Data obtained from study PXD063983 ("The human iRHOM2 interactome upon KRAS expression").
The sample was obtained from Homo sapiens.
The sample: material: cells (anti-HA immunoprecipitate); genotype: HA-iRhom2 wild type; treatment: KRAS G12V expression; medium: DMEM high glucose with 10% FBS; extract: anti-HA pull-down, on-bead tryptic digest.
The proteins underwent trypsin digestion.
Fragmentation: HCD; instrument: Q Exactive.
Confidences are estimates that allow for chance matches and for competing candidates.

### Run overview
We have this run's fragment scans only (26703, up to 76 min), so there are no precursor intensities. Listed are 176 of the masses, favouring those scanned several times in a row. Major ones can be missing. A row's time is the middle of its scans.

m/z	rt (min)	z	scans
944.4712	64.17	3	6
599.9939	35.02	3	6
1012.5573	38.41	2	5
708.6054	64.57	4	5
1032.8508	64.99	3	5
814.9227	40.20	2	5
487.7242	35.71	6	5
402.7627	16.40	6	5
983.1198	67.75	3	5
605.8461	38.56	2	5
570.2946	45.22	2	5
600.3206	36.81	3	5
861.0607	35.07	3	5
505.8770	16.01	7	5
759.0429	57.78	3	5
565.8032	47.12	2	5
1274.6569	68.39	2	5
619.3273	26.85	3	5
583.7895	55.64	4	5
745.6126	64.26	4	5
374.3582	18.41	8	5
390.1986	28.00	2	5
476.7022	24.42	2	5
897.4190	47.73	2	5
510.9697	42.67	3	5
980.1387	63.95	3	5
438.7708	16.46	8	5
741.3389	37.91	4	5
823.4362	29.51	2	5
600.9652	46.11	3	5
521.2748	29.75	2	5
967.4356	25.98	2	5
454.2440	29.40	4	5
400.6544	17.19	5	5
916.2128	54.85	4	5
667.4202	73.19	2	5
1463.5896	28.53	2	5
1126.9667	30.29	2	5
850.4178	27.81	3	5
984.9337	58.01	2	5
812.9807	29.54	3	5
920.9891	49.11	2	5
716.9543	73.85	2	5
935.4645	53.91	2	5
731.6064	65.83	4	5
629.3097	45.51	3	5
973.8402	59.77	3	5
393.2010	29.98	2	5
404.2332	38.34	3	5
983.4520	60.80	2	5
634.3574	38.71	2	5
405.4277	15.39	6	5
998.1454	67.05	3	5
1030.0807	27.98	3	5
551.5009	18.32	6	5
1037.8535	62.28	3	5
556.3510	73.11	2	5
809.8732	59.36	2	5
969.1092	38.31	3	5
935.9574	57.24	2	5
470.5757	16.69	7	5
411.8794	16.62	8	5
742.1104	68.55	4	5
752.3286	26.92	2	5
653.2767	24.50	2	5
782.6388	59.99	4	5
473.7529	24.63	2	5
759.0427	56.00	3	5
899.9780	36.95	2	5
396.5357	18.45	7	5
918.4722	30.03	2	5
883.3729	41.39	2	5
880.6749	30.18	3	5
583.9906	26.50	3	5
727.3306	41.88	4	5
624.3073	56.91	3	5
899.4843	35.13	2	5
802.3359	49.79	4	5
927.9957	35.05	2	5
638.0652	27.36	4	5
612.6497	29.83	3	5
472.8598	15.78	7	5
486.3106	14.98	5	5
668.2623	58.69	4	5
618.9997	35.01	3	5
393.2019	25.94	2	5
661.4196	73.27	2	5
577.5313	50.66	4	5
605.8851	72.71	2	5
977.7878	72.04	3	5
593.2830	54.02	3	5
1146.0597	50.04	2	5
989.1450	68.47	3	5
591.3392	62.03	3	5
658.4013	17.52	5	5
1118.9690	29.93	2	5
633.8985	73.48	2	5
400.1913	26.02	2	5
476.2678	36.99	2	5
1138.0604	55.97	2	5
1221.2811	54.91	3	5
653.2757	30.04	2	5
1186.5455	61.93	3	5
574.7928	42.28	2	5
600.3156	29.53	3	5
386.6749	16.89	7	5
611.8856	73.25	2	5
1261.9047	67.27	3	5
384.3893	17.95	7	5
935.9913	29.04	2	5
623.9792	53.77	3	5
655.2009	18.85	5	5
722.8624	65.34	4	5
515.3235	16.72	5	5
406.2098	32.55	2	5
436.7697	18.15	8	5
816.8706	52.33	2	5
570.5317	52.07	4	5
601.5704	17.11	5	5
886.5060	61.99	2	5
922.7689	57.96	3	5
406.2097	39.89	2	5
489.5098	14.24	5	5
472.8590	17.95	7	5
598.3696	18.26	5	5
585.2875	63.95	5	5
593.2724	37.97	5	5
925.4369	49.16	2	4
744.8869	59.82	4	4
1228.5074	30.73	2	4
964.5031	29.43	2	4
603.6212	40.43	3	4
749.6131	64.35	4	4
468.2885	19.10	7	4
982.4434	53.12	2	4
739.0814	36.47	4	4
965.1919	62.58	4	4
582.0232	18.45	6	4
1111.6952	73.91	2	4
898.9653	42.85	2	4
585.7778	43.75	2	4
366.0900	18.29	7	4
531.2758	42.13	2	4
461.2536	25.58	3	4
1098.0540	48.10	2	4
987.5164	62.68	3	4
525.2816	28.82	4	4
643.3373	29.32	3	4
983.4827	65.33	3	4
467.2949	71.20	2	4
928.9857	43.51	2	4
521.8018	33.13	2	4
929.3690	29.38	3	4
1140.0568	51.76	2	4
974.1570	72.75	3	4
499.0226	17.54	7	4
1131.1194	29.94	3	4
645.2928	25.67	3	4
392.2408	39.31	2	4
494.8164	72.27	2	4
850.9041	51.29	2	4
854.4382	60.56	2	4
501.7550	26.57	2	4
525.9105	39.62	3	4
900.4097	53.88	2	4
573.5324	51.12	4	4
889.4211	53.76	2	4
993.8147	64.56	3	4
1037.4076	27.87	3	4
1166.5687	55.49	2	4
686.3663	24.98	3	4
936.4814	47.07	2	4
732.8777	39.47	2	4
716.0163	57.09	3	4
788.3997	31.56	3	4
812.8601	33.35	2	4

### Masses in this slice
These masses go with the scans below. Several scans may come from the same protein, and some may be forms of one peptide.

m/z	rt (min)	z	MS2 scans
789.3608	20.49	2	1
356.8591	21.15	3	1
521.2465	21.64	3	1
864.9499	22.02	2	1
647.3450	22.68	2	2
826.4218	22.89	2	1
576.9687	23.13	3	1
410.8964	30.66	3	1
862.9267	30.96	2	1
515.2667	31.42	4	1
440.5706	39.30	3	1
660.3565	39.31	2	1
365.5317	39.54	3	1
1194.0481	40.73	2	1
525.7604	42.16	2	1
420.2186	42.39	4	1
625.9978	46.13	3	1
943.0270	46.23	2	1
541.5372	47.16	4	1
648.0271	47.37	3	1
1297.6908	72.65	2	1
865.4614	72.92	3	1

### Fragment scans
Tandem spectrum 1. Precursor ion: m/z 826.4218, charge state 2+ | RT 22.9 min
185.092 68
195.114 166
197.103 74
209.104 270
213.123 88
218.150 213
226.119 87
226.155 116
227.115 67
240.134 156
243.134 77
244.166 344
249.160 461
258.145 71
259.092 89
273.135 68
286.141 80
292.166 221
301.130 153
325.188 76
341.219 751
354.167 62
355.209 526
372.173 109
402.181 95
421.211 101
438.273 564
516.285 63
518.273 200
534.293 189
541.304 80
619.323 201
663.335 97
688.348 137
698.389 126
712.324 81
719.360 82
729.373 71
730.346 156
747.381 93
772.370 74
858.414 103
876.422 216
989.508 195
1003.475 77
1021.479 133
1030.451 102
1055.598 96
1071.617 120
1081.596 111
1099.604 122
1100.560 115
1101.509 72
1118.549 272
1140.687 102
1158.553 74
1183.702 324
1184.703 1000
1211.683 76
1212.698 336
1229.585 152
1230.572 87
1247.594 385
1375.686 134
Explained peaks: y2 +AK 218.150 | y3 +H 355.209 | y4 +Y 518.273 | y5 +T 619.323 | y6 +Q 747.381 | y7 +E 876.422 | y8 +L 989.508 | y9 +E 1118.549 | y10 +E 1247.594 | y11 +K 1375.686 | y11^2 688.348 | b4 534.293 | b5 +E 663.335 | y6-H2O 729.373 | y6-NH3 730.346 | y7-H2O 858.414 | y10-H2O 1229.585 | y10-NH3 1230.572 | b4-H2O 516.285 | a2 249.160 | int(TYH) 402.181 | int(YKE) 421.211
Likeliest peptide: LYKEELEQTYHAK (firm, 99%)

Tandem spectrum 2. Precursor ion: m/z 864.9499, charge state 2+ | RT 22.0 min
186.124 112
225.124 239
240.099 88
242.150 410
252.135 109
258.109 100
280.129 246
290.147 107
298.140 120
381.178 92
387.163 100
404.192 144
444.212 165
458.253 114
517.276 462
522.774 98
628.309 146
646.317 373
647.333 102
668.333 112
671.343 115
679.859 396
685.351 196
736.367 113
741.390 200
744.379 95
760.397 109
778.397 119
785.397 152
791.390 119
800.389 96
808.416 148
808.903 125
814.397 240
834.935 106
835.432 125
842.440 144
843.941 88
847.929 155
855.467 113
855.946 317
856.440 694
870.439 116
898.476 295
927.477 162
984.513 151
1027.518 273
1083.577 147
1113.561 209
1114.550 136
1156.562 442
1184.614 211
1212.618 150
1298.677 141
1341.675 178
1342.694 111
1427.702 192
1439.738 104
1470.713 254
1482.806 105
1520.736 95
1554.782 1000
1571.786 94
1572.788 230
Explained peaks: y2 +DR 290.147 | y3 +N 404.192 | y4 +L 517.276 | y5 +E 646.317 | y7^2 +LR 458.253 | y8^2 +E 522.774 | y10^2 +K(+57.02)E 679.859 | y11^2 +E 744.379 | y12^2 +Q 808.416 | b2 +LQ 242.150 | b5 +EK(+57.02)E 685.351 | b6 +E 814.397 | b7 +L 927.477 | b8 +R 1083.577 | b9 +E 1212.618 | b11 +LN 1439.738 | b12 +D 1554.782 | y3-NH3 387.163 | y5-H2O 628.309 | y6-NH3 785.397 | y7-NH3 898.476 | y8-NH3 1027.518 | y9-NH3 1156.562 | y10-NH3 1341.675 | y10-NH3^2 671.343 | y11-NH3 1470.713 | b2-NH3 225.124 | b5-NH3 668.333 | parent-H2O^2 855.946 | parent-NH3^2 856.440 | int(QE-H2O) 240.099 | int(QE) 258.109 | int(EK(+57.02)E) 444.212
Likeliest peptide: LQEK(+57.02)EELRELNDR (fair, 75%); or other (speculative, 25%)

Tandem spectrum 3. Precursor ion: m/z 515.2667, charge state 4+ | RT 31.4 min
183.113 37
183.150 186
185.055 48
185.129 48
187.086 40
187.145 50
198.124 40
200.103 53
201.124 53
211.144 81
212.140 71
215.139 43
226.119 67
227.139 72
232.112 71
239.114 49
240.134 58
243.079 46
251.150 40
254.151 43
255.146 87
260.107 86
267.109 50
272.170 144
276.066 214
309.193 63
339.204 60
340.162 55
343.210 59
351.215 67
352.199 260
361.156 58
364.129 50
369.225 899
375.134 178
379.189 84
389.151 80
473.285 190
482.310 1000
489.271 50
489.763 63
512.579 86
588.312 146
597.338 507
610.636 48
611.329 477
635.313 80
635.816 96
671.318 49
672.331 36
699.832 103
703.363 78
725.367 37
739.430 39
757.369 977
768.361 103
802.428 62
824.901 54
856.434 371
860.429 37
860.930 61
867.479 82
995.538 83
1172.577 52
Explained peaks: y4 473.285 | y5 +D 588.312 | y6 +H 725.367 | y10^2 635.313 | y11^2 +E 699.832 | y12^2 +H 768.361 | y12^3 512.579 | y13^2 +L 824.901 | y14^2 +A 860.429 | b2 +(+26.02)-LA 211.144 | b3 +Q 339.204 | a2 183.150 | y10^2 isotope 635.816 | y14^2 isotope 860.930
Likeliest peptide: (+26.02)-LAQALHEMREQHDAQVR (speculative, 25%); or other (fair, 75%)

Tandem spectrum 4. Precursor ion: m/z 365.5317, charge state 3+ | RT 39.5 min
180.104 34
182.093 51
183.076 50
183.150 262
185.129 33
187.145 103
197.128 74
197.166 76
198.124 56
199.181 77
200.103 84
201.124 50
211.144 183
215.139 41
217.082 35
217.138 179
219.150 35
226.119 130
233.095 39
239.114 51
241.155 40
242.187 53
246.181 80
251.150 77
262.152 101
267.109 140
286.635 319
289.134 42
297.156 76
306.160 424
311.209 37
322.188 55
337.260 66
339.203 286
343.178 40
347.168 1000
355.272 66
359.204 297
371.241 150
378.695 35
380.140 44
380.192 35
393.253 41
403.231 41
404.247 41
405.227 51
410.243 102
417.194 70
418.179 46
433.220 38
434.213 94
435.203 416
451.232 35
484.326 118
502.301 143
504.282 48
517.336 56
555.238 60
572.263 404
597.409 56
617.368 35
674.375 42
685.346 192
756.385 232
Explained peaks: y2 +MR 306.160 | y3 +E 435.203 | y4 +H 572.263 | y4^2 286.635 | y5 +L 685.346 | y5^2 343.178 | y6 +A 756.385 | y6^2 378.695 | b2 +(+26.02)-LA 211.144 | b3 +Q 339.203 | b4 +A 410.243 | y2-NH3 289.134 | y3-H2O 417.194 | y3-NH3 418.179 | y4-NH3 555.238 | y7-NH3^2 434.213 | a2 183.150 | a3 311.209 | int(AL) 185.129 | int(AQ) 200.103 | int(HE-CO) 239.114 | int(LH) 251.150 | int(HE) 267.109 | int(ALH) 322.188 | int(LHE) 380.192 | int(ALHE) 451.232
Likeliest peptide: (+26.02)-LAQALHEMR (good, 85%); or other (speculative, 15%)

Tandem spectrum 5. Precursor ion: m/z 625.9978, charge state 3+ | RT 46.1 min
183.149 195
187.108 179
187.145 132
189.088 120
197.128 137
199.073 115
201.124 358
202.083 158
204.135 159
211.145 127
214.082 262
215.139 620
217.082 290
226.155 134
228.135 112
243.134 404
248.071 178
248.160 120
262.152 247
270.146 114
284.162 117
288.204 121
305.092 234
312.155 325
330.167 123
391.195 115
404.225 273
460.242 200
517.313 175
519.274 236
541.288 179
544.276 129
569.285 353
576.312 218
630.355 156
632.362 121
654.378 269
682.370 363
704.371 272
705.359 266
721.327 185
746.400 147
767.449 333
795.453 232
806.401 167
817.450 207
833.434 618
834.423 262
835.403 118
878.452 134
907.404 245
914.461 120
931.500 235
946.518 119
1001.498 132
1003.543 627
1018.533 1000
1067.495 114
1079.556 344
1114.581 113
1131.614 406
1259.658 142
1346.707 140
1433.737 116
Explained peaks: y2 +SR 262.152 | y3 +E 391.195 | y4 +K(+57.02) 576.312 | y5 +Q 704.371 | y6 +L 817.450 | y7 +N 931.500 | y8 +S 1018.533 | y9 +L 1131.614 | y11 +SQ 1346.707 | y12 +S 1433.737 | b2 +IE 243.134 | b3 +S 330.167 | y8-NH3 1001.498 | y9-NH3 1114.581 | b3-H2O 312.155 | a2 215.139
Likeliest peptide: IESLSSQLSNLQK(+57.02)ESR (good, 90%)

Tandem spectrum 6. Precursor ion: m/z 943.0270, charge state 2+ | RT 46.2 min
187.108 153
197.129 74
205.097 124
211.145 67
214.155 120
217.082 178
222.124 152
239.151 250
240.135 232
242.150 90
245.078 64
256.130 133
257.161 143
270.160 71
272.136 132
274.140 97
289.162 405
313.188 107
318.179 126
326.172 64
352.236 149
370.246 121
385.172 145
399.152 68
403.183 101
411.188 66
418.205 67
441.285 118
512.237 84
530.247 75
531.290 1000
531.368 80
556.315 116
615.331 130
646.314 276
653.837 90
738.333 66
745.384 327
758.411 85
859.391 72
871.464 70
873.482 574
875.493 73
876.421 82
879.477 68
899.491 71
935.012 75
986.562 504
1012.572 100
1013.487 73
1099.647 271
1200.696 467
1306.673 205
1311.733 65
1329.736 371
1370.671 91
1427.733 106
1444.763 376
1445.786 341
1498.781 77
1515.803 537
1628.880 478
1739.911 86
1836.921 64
Explained peaks: y2 +NR 289.162 | y3 +E 418.205 | y4 +L 531.290 | y5 +D 646.314 | y6 +V 745.384 | y7 +K 873.482 | y8 +L 986.562 | y9 +L 1099.647 | y10 +T 1200.696 | y11 +E 1329.736 | y12 +D 1444.763 | y13 +A 1515.803 | y13^2 758.411 | y14 +L 1628.880 | b2 +KQ 257.161 | b3 +L 370.246 | b4 +A 441.285 | b5 +D 556.315 | b8 +ETL 899.491 | b9 +L 1012.572 | y2-NH3 272.136 | y11-H2O 1311.733 | y12-NH3 1427.733 | y13-NH3 1498.781 | y15-NH3 1739.911 | b2-H2O 239.151 | b2-NH3 240.135 | b3-H2O 352.236 | int(QL-CO) 214.155 | int(DE-CO) 217.082 | int(QL) 242.150 | int(DE) 245.078 | int(QLA) 313.188
Likeliest peptide: KQLADETLLKVDLENR (firm, 99%)

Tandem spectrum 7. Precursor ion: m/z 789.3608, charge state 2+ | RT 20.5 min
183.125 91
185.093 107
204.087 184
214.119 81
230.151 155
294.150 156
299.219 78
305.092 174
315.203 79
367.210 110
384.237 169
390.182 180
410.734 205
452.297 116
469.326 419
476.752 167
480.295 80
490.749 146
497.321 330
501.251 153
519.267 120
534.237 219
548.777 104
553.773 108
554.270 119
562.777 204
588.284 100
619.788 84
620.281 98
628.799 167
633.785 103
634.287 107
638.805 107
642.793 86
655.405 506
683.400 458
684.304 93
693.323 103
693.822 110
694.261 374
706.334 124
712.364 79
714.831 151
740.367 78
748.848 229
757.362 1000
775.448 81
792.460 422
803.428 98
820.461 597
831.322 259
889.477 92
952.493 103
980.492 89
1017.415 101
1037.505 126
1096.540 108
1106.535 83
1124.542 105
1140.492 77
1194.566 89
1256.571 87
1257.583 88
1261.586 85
Explained peaks: y2 +M(+15.99)K 294.150 | b4 384.237 | b5 +I 497.321 | b6 +W 683.400 | b7 +H 820.461 | b7^2 410.734 | b8 +C(+57.02) 980.492 | b8^2 490.749 | b9 +G 1037.505 | b10 +S 1124.542 | b10^2 562.777 | b11^2 +C(+57.02) 642.793 | y2-CH4SO 230.151 | y3-CH4SO 390.182 | y5-CH4SO 534.237 | y7-CH4SO 831.322 | b4-NH3 367.210 | b5-NH3 480.295 | b7-NH3 803.428 | b10-H2O 1106.535 | b10-H2O^2 553.773 | b11-H2O^2 633.785 | a3 299.219 | a5 469.326 | a6 655.405 | a7 792.460 | a8 952.493 | parent-CH4SO^2 757.362 | int(C(+57.02)GS) 305.092 | b10-H2O^2 isotope 554.270 | b11-H2O^2 isotope 634.287
Likeliest peptide: RAVGIWHC(+57.02)GSC(+57.02)M(+15.99)K (firm, 99%)

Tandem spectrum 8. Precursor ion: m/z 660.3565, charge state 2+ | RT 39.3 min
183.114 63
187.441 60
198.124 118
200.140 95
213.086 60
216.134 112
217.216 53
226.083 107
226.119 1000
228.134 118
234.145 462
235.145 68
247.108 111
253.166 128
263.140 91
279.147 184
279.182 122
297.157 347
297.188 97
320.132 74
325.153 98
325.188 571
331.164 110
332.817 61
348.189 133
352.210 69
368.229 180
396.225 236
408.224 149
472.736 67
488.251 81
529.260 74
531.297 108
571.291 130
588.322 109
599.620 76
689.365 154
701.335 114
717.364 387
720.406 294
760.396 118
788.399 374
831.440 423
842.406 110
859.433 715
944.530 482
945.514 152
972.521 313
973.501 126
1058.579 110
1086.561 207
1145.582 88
Explained peaks: y2 +SK 234.145 | y3 +N 348.189 | b4 588.322 | b5 +E 717.364 | b6 +A 788.399 | b7 +A 859.433 | b8 +L 972.521 | b9 +N 1086.561 | y2-H2O 216.134 | y3-NH3 331.164 | b2-NH3 279.182 | b3-NH3 408.224 | b4-NH3 571.291 | b7-NH3 842.406 | a5 689.365 | a7 831.440 | a8 944.530
Likeliest peptide: (+26.02)-LREYEAALNSK (fair, 75%); or other (speculative, 25%)

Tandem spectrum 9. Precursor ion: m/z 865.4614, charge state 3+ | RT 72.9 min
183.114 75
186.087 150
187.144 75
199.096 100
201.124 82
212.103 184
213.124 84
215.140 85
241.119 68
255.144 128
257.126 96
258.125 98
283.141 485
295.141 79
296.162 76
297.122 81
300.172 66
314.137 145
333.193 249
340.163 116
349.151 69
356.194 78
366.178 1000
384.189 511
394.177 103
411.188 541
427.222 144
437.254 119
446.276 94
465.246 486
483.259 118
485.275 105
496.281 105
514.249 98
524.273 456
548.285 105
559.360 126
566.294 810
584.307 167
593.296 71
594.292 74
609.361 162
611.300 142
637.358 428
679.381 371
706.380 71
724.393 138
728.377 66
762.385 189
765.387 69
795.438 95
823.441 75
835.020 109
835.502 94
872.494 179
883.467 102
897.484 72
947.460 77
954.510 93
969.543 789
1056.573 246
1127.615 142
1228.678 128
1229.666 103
Explained peaks: y2 +WK 333.193 | y3 +I 446.276 | y4 +L 559.360 | y7 +PTD 872.494 | y8 +P 969.543 | y8^2 485.275 | y9 +S 1056.573 | y10 +A 1127.615 | y11 +T 1228.678 | b3 +(+26.02)-AGQ 283.141 | b4 +T 384.189 | b5 +V 483.259 | b6 +T 584.307 | b8 +IW 883.467 | b9 +A 954.510 | b4-H2O 366.178 | b5-H2O 465.246 | b6-H2O 566.294 | b7-H2O 679.381 | a3 255.144 | a4 356.194 | int(TV-H2O) 183.114 | int(GQ) 186.087 | int(TI-CO) 187.144 | int(TV) 201.124 | int(TI) 215.140 | int(AAN) 257.126 | int(WA) 258.125 | int(PPT) 296.162 | int(IW) 300.172 | int(PTD) 314.137 | int(PPTD) 411.188 | int(PTDL) 427.222 | int(PPTDL) 524.273 | int(PPTDLI) 637.358
Likeliest peptide: (+26.02)-AGQTVTIWAANAGVTASPPTDLIWK (good, 90%)

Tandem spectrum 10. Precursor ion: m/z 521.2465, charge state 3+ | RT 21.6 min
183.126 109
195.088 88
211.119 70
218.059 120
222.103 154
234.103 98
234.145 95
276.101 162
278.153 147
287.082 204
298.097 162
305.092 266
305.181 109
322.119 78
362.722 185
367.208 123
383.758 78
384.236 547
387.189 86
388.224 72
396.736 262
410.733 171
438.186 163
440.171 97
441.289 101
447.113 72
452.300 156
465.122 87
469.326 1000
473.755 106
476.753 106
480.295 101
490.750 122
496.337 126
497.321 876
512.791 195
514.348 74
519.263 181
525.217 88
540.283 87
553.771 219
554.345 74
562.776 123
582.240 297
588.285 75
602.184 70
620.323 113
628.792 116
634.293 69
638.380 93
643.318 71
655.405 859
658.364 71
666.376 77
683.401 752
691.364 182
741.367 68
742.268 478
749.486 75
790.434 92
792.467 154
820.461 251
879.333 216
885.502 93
Relative to scan 7, this peptide measures about 15.99 Da lighter. The peaks in common include that scan's b4, b5, b6, b7, b7^2, b8^2 and b10^2. Moved by the same mass: that scan's y2 to 278.153.
Explained peaks: y2 +MK 278.153 | y3 +C(+57.02) 438.186 | y4 +S 525.217 | y5 +G 582.240 | y6 +C(+57.02) 742.268 | y7 +H 879.333 | y7^2 440.171 | b4 384.236 | b5 +I 497.321 | b6 +W 683.401 | b7 +H 820.461 | b7^2 410.733 | b8^2 +C(+57.02) 490.750 | b9^2 +G 519.263 | b10^2 +S 562.776 | b2-NH3 211.119 | b4-NH3 367.208 | b5-NH3 480.295 | b6-NH3 666.376 | b10-H2O^2 553.771 | a5 469.326 | a6 655.405 | a7 792.467 | int(C(+57.02)G) 218.059 | int(C(+57.02)GS-H2O) 287.082 | int(HC(+57.02)) 298.097 | int(C(+57.02)GS) 305.092 | int(C(+57.02)GSC(+57.02)) 465.122
Likeliest peptide: RAVGIWHC(+57.02)GSC(+57.02)MK (firm, 99%)

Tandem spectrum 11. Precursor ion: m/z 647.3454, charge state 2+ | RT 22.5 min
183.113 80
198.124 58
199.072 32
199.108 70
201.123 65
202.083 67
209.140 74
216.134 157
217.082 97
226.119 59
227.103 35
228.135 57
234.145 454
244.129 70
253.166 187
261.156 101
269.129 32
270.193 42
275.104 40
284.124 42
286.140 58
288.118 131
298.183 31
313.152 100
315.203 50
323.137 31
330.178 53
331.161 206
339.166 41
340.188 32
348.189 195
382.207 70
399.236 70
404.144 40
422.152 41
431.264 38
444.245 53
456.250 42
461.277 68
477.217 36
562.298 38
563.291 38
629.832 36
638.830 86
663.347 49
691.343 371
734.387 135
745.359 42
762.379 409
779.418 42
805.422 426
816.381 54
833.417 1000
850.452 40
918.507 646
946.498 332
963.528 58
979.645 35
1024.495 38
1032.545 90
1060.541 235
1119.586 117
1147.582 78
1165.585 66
Explained peaks: y2 +SK 234.145 | y3 +N 348.189 | y4 +L 461.277 | y9 1024.495 | b2 +LR 270.193 | b3 +E 399.236 | b4 +Y 562.298 | b5 +E 691.343 | b6 +A 762.379 | b7 +A 833.417 | b8 +L 946.498 | b9 +N 1060.541 | b10 +S 1147.582 | y2-H2O 216.134 | y3-H2O 330.178 | y3-NH3 331.161 | y4-NH3 444.245 | b2-NH3 253.166 | b3-NH3 382.207 | b6-NH3 745.359 | a5 663.347 | a6 734.387 | a7 805.422 | a8 918.507 | a9 1032.545 | a10 1119.586 | parent-NH3^2 638.830 | int(NS) 202.083 | int(LN) 228.135
Likeliest peptide: LREYEAALNSK (firm, 99%)

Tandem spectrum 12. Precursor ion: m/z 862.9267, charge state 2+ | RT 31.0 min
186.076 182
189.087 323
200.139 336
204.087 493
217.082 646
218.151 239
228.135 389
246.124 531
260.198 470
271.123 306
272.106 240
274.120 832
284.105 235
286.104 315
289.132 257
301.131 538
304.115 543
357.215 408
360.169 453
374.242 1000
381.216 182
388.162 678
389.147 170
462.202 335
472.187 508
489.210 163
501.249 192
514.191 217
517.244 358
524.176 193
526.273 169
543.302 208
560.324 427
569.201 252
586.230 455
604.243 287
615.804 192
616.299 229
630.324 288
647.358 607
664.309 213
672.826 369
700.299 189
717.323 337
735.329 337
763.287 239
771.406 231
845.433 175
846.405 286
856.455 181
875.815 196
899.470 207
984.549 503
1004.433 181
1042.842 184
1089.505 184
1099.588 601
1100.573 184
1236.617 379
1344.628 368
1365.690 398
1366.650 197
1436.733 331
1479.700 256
Explained peaks: y2 +AK 218.151 | y3 +Y 381.216 | y9 1099.588 | y10 +H 1236.617 | y11 +E 1365.690 | y12 +A 1436.733 | b2 +C(+57.02)K 289.132 | b3 +A 360.169 | b4 +E 489.210 | b6 +HD(+21.98) 763.287 | b8 +QL 1004.433 | b10^2 +LL 615.804 | b11 +N 1344.628 | b11^2 672.826 | y2-H2O 200.139 | b2-H2O 271.123 | b2-NH3 272.106 | b4-NH3 472.187 | b11-NH3^2 664.309
Likeliest peptide: C(+57.02)KAEHDQLLLNYAK with a sodium ion in place of a proton (+21.982 Da); the site is not settled (good, 90%)

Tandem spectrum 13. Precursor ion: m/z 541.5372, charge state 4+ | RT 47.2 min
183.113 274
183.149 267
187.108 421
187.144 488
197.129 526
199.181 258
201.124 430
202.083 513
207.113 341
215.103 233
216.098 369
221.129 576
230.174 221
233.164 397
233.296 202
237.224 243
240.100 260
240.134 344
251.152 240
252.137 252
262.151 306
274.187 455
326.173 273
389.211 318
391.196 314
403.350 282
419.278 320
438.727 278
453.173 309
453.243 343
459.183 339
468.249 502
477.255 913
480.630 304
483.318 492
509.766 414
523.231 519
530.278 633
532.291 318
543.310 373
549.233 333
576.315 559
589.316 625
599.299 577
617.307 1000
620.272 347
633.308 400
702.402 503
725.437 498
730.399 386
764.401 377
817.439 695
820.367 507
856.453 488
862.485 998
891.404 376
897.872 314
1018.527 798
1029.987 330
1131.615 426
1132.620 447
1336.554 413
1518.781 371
Relative to scan 5, the neutral mass is about 287.15 Da heavier. Recurring here: scan 5's y2, y3, y4, y8 and y9. Moved by the same mass: scan 5's b2 to 530.278 (b4 here), b3 to 617.307 (b5 here).
Explained peaks: y2 +SR 262.151 | y3 +E 391.196 | y4 +K(+57.02) 576.315 | y8 1018.527 | y8^2 509.766 | y9 +L 1131.615 | b4 530.278 | b5 +S 617.307 | b6 +L 730.399 | b7 +S 817.439 | b5-H2O 599.299 | a5 589.316 | a6 702.402 | y9 isotope 1132.620
Likeliest peptide: MRIESLSSQLSNLQK(+57.02)ESR (fair, 75%); or other (speculative, 25%)

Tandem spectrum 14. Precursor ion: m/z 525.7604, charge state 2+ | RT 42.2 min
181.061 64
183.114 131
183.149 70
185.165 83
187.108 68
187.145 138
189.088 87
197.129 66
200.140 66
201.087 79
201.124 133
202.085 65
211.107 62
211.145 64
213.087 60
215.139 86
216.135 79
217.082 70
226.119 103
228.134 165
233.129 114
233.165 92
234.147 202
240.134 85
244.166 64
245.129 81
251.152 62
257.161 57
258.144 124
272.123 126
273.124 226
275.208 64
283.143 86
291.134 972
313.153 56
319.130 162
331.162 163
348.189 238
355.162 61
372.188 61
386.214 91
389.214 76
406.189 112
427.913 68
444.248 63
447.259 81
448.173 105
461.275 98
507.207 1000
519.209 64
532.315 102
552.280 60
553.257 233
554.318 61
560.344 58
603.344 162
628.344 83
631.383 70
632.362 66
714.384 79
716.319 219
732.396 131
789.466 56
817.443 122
Compared with scan 11, this peptide measures about 243.17 Da lighter. Shared peaks include scan 11's y2, y3 and y4. Moved by the same mass: scan 11's b4 to 319.130 (b2 here), b5 to 448.173 (b3 here), b6 to 519.209 (b4 here).
Explained peaks: y2 +SK 234.147 | y3 +N 348.189 | y4 +L 461.275 | y5 +A 532.315 | y6 +A 603.344 | y7 +E 732.396 | b2 +(+26.02)-EY 319.130 | b3 +E 448.173 | b4 +A 519.209 | y2-H2O 216.135 | y3-NH3 331.162 | y4-NH3 444.248 | y5-NH3^2 258.144 | y7-H2O 714.384 | a2 291.134 | int(EAA) 272.123
Likeliest peptide: (+26.02)-EYEAALNSK (good, 90%)

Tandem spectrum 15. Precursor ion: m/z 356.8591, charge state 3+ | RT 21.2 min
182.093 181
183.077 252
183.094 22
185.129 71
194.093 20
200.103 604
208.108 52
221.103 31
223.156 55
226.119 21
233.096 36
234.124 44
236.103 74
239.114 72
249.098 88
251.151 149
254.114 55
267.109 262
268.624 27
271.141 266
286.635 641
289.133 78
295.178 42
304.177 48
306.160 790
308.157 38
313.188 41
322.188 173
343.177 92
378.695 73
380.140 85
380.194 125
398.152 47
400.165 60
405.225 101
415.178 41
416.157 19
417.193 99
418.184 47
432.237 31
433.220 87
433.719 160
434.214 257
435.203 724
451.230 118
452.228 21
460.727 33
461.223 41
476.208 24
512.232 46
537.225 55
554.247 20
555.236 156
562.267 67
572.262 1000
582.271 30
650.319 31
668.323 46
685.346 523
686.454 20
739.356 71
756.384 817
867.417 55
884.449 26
Against scan 4, the neutral mass is about 26.02 Da lighter. The peaks in common include scan 4's y2, y3, y4, y4^2, y5, y5^2, y6 and y6^2. Moved by the same mass: scan 4's b2 to 185.129, b3 to 313.188.
Explained peaks: y2 +MR 306.160 | y3 +E 435.203 | y4 +H 572.262 | y4^2 286.635 | y5 +L 685.346 | y5^2 343.177 | y6 +A 756.384 | y6^2 378.695 | y7 +Q 884.449 | b2 +LA 185.129 | b3 +Q 313.188 | y2-NH3 289.133 | y3-H2O 417.193 | y4-H2O 554.247 | y4-NH3 555.236 | y5-NH3 668.323 | y6-NH3 739.356 | y7-NH3 867.417 | y7-H2O^2 433.719 | y7-NH3^2 434.214 | b3-H2O 295.178 | int(AQ) 200.103 | int(LH-CO) 223.156 | int(HE-CO) 239.114 | int(HE-H2O) 249.098 | int(LH) 251.151 | int(HE) 267.109 | int(AQA) 271.141 | int(ALH) 322.188 | int(HEM-H2O) 380.140 | int(LHE) 380.194 | int(HEM) 398.152 | int(ALHE) 451.230
Likeliest peptide: LAQALHEMR (firm, 99%)

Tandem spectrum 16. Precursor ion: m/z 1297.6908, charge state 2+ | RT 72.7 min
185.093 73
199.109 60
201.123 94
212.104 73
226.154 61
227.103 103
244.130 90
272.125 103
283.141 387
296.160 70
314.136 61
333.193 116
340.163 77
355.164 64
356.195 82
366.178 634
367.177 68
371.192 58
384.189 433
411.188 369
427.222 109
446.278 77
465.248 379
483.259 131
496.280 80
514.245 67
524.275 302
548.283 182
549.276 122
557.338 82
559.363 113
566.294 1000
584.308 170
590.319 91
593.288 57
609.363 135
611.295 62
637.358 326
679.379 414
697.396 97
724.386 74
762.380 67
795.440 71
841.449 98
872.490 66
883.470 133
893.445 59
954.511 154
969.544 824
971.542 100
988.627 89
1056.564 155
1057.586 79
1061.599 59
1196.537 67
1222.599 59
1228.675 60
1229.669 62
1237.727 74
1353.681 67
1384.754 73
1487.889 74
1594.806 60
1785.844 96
The same neutral mass as scan 9, in a different charge state and at about the same time. The peaks in common include that scan's b9, y2, y3, y4, y7, y8, y9 and y11.
Explained peaks: y2 +WK 333.193 | y3 +I 446.278 | y4 +L 559.363 | y7 +PTD 872.490 | y8 +P 969.544 | y9 +S 1056.564 | y11 +TA 1228.675 | y13 +GV 1384.754 | b3 +(+26.02)-AGQ 283.141 | b4 +T 384.189 | b5 +V 483.259 | b6 +T 584.308 | b7 +I 697.396 | b8 +W 883.470 | b9 +A 954.511 | b4-H2O 366.178 | b5-H2O 465.248 | b6-H2O 566.294 | b7-H2O 679.379 | a4 356.195 | int(SP) 185.093 | int(PT) 199.109 | int(TV) 201.123 | int(PPT) 296.160 | int(PTD) 314.136 | int(PPTD) 411.188 | int(PTDL) 427.222 | int(PPTDL) 524.275 | int(PPTDLI) 637.358 | y11 isotope 1229.669
Likeliest peptide: (+26.02)-AGQTVTIWAANAGVTASPPTDLIWK (good, 90%)

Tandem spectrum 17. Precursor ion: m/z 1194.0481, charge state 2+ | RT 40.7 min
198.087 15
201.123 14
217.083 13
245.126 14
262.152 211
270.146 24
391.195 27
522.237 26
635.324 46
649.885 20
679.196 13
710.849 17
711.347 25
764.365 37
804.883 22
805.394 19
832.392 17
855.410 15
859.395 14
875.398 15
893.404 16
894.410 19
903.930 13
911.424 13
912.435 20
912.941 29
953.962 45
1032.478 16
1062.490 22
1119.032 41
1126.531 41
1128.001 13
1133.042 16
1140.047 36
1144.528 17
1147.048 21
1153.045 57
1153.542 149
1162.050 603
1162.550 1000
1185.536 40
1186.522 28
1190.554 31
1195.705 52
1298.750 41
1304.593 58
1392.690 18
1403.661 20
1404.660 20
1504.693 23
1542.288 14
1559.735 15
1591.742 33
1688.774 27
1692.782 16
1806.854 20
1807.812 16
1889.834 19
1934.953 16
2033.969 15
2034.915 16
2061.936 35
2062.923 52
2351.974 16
Explained peaks: y2 +SR 262.152 | y3 +E 391.195 | y4 +M 522.237 | y5 +L 635.324 | y6 +E 764.365 | y7 +E 893.404 | y12^2 710.849 | y14^2 +ST 804.883 | y15^2 +T 855.410 | y16^2 +N 912.435 | b2 +LS 201.123 | y2-NH3 245.126 | y7-H2O 875.398 | y8-NH3 1032.478 | y10-NH3 1190.554 | y11-NH3 1304.593 | y12-NH3 1403.661 | y13-NH3 1504.693 | y14-NH3 1591.742 | y15-NH3 1692.782 | y16-NH3 1806.854 | y16-NH3^2 903.930 | b3-H2O 270.146 | b15-CH4SO 1559.735 | b16-CH4SO 1688.774 | b19-CH4SO 2061.936 | parent-CH4SO^2 1162.050 | parent-NH3^2 1185.536 | y12^2 isotope 711.347 | y16^2 isotope 912.941 | parent-CH4SO^2 isotope 1162.550 | y12-NH3 isotope 1404.660 | b19-CH4SO isotope 2062.923
Likeliest peptide: LSSEM(+15.99)NTSTVNSAREELMESR (firm, 99%)

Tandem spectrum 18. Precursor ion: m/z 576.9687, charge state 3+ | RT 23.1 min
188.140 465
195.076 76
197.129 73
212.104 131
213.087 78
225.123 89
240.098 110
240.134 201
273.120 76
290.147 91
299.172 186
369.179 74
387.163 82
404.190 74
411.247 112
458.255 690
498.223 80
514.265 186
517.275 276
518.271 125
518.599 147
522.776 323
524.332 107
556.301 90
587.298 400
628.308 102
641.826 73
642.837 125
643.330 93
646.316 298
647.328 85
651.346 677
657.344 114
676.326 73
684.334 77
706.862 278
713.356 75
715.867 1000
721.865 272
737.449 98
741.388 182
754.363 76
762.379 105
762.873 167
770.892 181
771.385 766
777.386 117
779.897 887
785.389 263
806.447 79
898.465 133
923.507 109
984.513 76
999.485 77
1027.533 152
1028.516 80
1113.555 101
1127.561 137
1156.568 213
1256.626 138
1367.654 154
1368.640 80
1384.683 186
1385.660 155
Explained peaks: y2 +DR 290.147 | y3 +N 404.190 | y4 +L 517.275 | y5 +E 646.316 | y7^2 +LR 458.255 | y8^2 +E 522.776 | y9^2 +E 587.298 | y10^2 +K 651.346 | y11^2 +E 715.867 | y12^2 +Q 779.897 | b2 +(+57.02)-LQ 299.172 | y2-NH3 273.120 | y3-NH3 387.163 | y5-H2O 628.308 | y6-NH3 785.389 | y8-NH3^2 514.265 | y9-NH3 1156.568 | y10-NH3^2 642.837 | y11-H2O^2 706.862 | y12-H2O^2 770.892 | y12-NH3^2 771.385
Likeliest peptide: (+57.02)-LQEKEELRELNDR (good, 85%); or other (speculative, 15%)

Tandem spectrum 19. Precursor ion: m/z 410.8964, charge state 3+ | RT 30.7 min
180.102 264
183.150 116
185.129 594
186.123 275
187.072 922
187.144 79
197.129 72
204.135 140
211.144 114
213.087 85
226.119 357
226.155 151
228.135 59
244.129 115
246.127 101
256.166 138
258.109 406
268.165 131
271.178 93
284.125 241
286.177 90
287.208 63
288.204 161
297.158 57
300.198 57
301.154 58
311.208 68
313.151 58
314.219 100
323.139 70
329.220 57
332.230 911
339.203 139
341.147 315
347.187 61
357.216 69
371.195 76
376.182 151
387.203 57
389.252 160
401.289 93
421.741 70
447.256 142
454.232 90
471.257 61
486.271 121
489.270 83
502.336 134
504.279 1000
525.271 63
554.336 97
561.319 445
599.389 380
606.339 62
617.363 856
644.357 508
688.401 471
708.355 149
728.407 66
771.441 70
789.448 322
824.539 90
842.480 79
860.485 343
Explained peaks: y1 +K(+57.02) 204.135 | y2 +K 332.230 | y3 +D 447.256 | y4 +G 504.279 | y5 +L 617.363 | y6 +A 688.401 | y7 +T 789.448 | y8 +A 860.485 | b2 +DA 187.072 | b3 +A 258.109 | b4 +L 371.195 | y1-H2O 186.123 | y2-H2O 314.219 | y4-H2O 486.271 | y4-NH3^2 244.129 | y7-H2O 771.441 | y8-H2O 842.480 | y8-H2O^2 421.741 | b6-H2O 525.271 | int(AL) 185.129 | int(AAL) 256.166 | int(LAT-H2O) 268.165 | int(LAT) 286.177 | int(GDK) 301.154 | int(ALAT) 357.216
Likeliest peptide: DAALATALGDKK(+57.02) (fair, 65%); or DAALATALGDK(+57.02)K (speculative, 10%); or other (speculative, 25%)
Positional isomers that this scan does not fully resolve.

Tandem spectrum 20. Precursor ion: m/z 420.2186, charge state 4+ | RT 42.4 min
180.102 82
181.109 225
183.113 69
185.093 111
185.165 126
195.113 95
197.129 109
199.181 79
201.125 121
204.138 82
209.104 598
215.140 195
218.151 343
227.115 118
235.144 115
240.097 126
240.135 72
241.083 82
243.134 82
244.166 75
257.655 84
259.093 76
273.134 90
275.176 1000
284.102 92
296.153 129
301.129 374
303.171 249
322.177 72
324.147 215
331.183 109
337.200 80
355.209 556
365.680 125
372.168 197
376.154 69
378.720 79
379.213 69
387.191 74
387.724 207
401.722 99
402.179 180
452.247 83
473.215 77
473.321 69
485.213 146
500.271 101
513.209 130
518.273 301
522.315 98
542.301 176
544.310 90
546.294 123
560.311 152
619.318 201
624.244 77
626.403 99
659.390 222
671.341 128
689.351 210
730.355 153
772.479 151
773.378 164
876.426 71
Compared with scan 1, this peptide measures about 26.02 Da heavier. Shared peaks include scan 1's y2, y3, y4, y5 and y7. Shifted by that mass: that scan's b4 to 560.311, b5 to 689.351.
Explained peaks: y2 +AK 218.151 | y3 +H 355.209 | y4 +Y 518.273 | y5 +T 619.318 | y7 +EQ 876.426 | b2 +(+26.02)-LY 303.171 | b4 +KE 560.311 | b5 +E 689.351 | b6^2 +L 401.722 | y2-NH3 201.125 | y3-H2O 337.200 | y6-NH3 730.355 | y6-NH3^2 365.680 | b4-H2O 542.301 | b5-H2O 671.341 | a2 275.176 | int(YHA) 372.168 | int(KEE) 387.191 | int(TYH) 402.179 | int(TYHA) 473.215 | int(KEEL) 500.271
Likeliest peptide: (+26.02)-LYKEELEQTYHAK (good, 85%); or other (speculative, 15%)

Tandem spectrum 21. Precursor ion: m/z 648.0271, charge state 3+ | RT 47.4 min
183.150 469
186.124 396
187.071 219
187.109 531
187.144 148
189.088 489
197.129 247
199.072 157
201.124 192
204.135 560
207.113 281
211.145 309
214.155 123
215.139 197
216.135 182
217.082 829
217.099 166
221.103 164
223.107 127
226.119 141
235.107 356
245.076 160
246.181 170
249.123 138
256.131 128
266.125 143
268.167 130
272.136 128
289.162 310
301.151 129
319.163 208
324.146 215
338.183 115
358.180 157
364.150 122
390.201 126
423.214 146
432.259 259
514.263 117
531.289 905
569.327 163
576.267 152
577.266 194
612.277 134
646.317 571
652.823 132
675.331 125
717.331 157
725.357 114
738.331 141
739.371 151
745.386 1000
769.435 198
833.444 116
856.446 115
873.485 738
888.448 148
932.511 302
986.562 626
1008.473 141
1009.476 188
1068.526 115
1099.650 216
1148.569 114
Relative to scan 6, this peptide measures about 57.02 Da heavier. Shared peaks include scan 6's y2, y4, y5, y6, y7, y8 and y9.
Explained peaks: y2 +NR 289.162 | y4 +LE 531.289 | y5 +D 646.317 | y6 +V 745.386 | y7 +K 873.485 | y8 +L 986.562 | y9 +L 1099.650 | y2-NH3 272.136 | y4-NH3 514.263
Likeliest peptide: K(+57.02)QLADETLLKVDLENR (tentative, 60%); or (+57.02)-KQLADETLLKVDLENR (speculative, 25%)
Positional isomers that this scan does not fully resolve.

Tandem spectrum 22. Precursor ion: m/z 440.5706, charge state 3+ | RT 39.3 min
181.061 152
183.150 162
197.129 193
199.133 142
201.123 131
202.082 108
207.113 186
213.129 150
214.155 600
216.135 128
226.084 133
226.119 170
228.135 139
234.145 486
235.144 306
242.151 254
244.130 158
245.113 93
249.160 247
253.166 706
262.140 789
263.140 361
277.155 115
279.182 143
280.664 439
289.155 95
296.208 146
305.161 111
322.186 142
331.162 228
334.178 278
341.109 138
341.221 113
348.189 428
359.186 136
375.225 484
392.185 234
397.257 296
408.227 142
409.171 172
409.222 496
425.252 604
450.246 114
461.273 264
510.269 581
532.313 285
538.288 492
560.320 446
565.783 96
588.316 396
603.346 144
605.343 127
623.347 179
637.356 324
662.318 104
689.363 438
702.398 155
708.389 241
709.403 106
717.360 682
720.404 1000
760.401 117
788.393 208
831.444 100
Compared with scan 11, this peptide measures about 26.01 Da heavier. The peaks in common include that scan's y2, y3 and y4. Moved by the same mass: that scan's b2 to 296.208, b3 to 425.252, b4 to 588.316, b5 to 717.360, b6 to 788.393.
Explained peaks: y2 +SK 234.145 | y3 +N 348.189 | y4 +L 461.273 | y5 +A 532.313 | y6 +A 603.346 | b2 +(+26.02)-LR 296.208 | b3 +E 425.252 | b3^2 213.129 | b4 +Y 588.316 | b5 +E 717.360 | b5^2 359.186 | b6 +A 788.393 | y2-H2O 216.135 | y3-NH3 331.162 | b2-NH3 279.182 | b3-NH3 408.227 | a3 397.257 | a4 560.320 | a5 689.363 | a6 760.401
Likeliest peptide: (+26.02)-LREYEAALNSK (good, 85%); or other (speculative, 15%)

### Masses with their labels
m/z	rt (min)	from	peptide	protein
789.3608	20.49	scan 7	RAVGIWHC(+57.02)GSC(+57.02)M(+15.99)K	RPL37A
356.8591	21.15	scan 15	LAQALHEMR	LMNB1
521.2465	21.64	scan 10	RAVGIWHC(+57.02)GSC(+57.02)MK	RPL37A
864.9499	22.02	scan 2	LQEK(+57.02)EELRELNDR (uncertain)	LMNB1 (or a close relative), if the peptide is right
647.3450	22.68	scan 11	LREYEAALNSK	LMNB1
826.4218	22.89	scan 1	LYKEELEQTYHAK	LMNB1
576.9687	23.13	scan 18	(+57.02)-LQEKEELRELNDR	LMNB1 (or a close relative)
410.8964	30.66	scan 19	DAALATALGDKK(+57.02) (uncertain)	LMNB1, if the peptide is right
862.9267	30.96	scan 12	C(+57.02)KAEHDQLLLNYAK, carrying a sodium ion in place of a proton (+21.982 Da) at an undetermined site	LMNB1
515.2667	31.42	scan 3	(+26.02)-LAQALHEMREQHDAQVR (only a guess)	LMNB1, if the peptide is right
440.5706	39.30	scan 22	(+26.02)-LREYEAALNSK	LMNB1
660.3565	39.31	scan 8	(+26.02)-LREYEAALNSK (uncertain)	LMNB1, if the peptide is right
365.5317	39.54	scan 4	(+26.02)-LAQALHEMR	LMNB1
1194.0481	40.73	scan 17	LSSEM(+15.99)NTSTVNSAREELMESR	LMNB1
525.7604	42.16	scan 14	(+26.02)-EYEAALNSK	LMNB1
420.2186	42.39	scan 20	(+26.02)-LYKEELEQTYHAK	LMNB1
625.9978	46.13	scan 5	IESLSSQLSNLQK(+57.02)ESR	LMNB1
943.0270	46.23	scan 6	KQLADETLLKVDLENR	LMNB1
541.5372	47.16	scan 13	MRIESLSSQLSNLQK(+57.02)ESR (uncertain)	LMNB1, if the peptide is right
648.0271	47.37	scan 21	K(+57.02)QLADETLLKVDLENR (site uncertain)	LMNB1
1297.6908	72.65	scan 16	(+26.02)-AGQTVTIWAANAGVTASPPTDLIWK	LMNB1
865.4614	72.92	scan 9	(+26.02)-AGQTVTIWAANAGVTASPPTDLIWK	LMNB1

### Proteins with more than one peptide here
- Scans 1, 4, 5, 6, 9, 11, 12, 14, 15, 16, 17, 18, 20, 21 and 22: 10 peptides of Lamin-B1 (LMNB1, P20700). These scans cover residues 30-42, 110-123, 135-145, 182-197, 242-250, 259-271, 277-297, 300-315 and 492-516 of its 586 residues. 1 of the peptides could also come from a close relative. Scans 2, 3, 8, 13 and 19 may belong here too.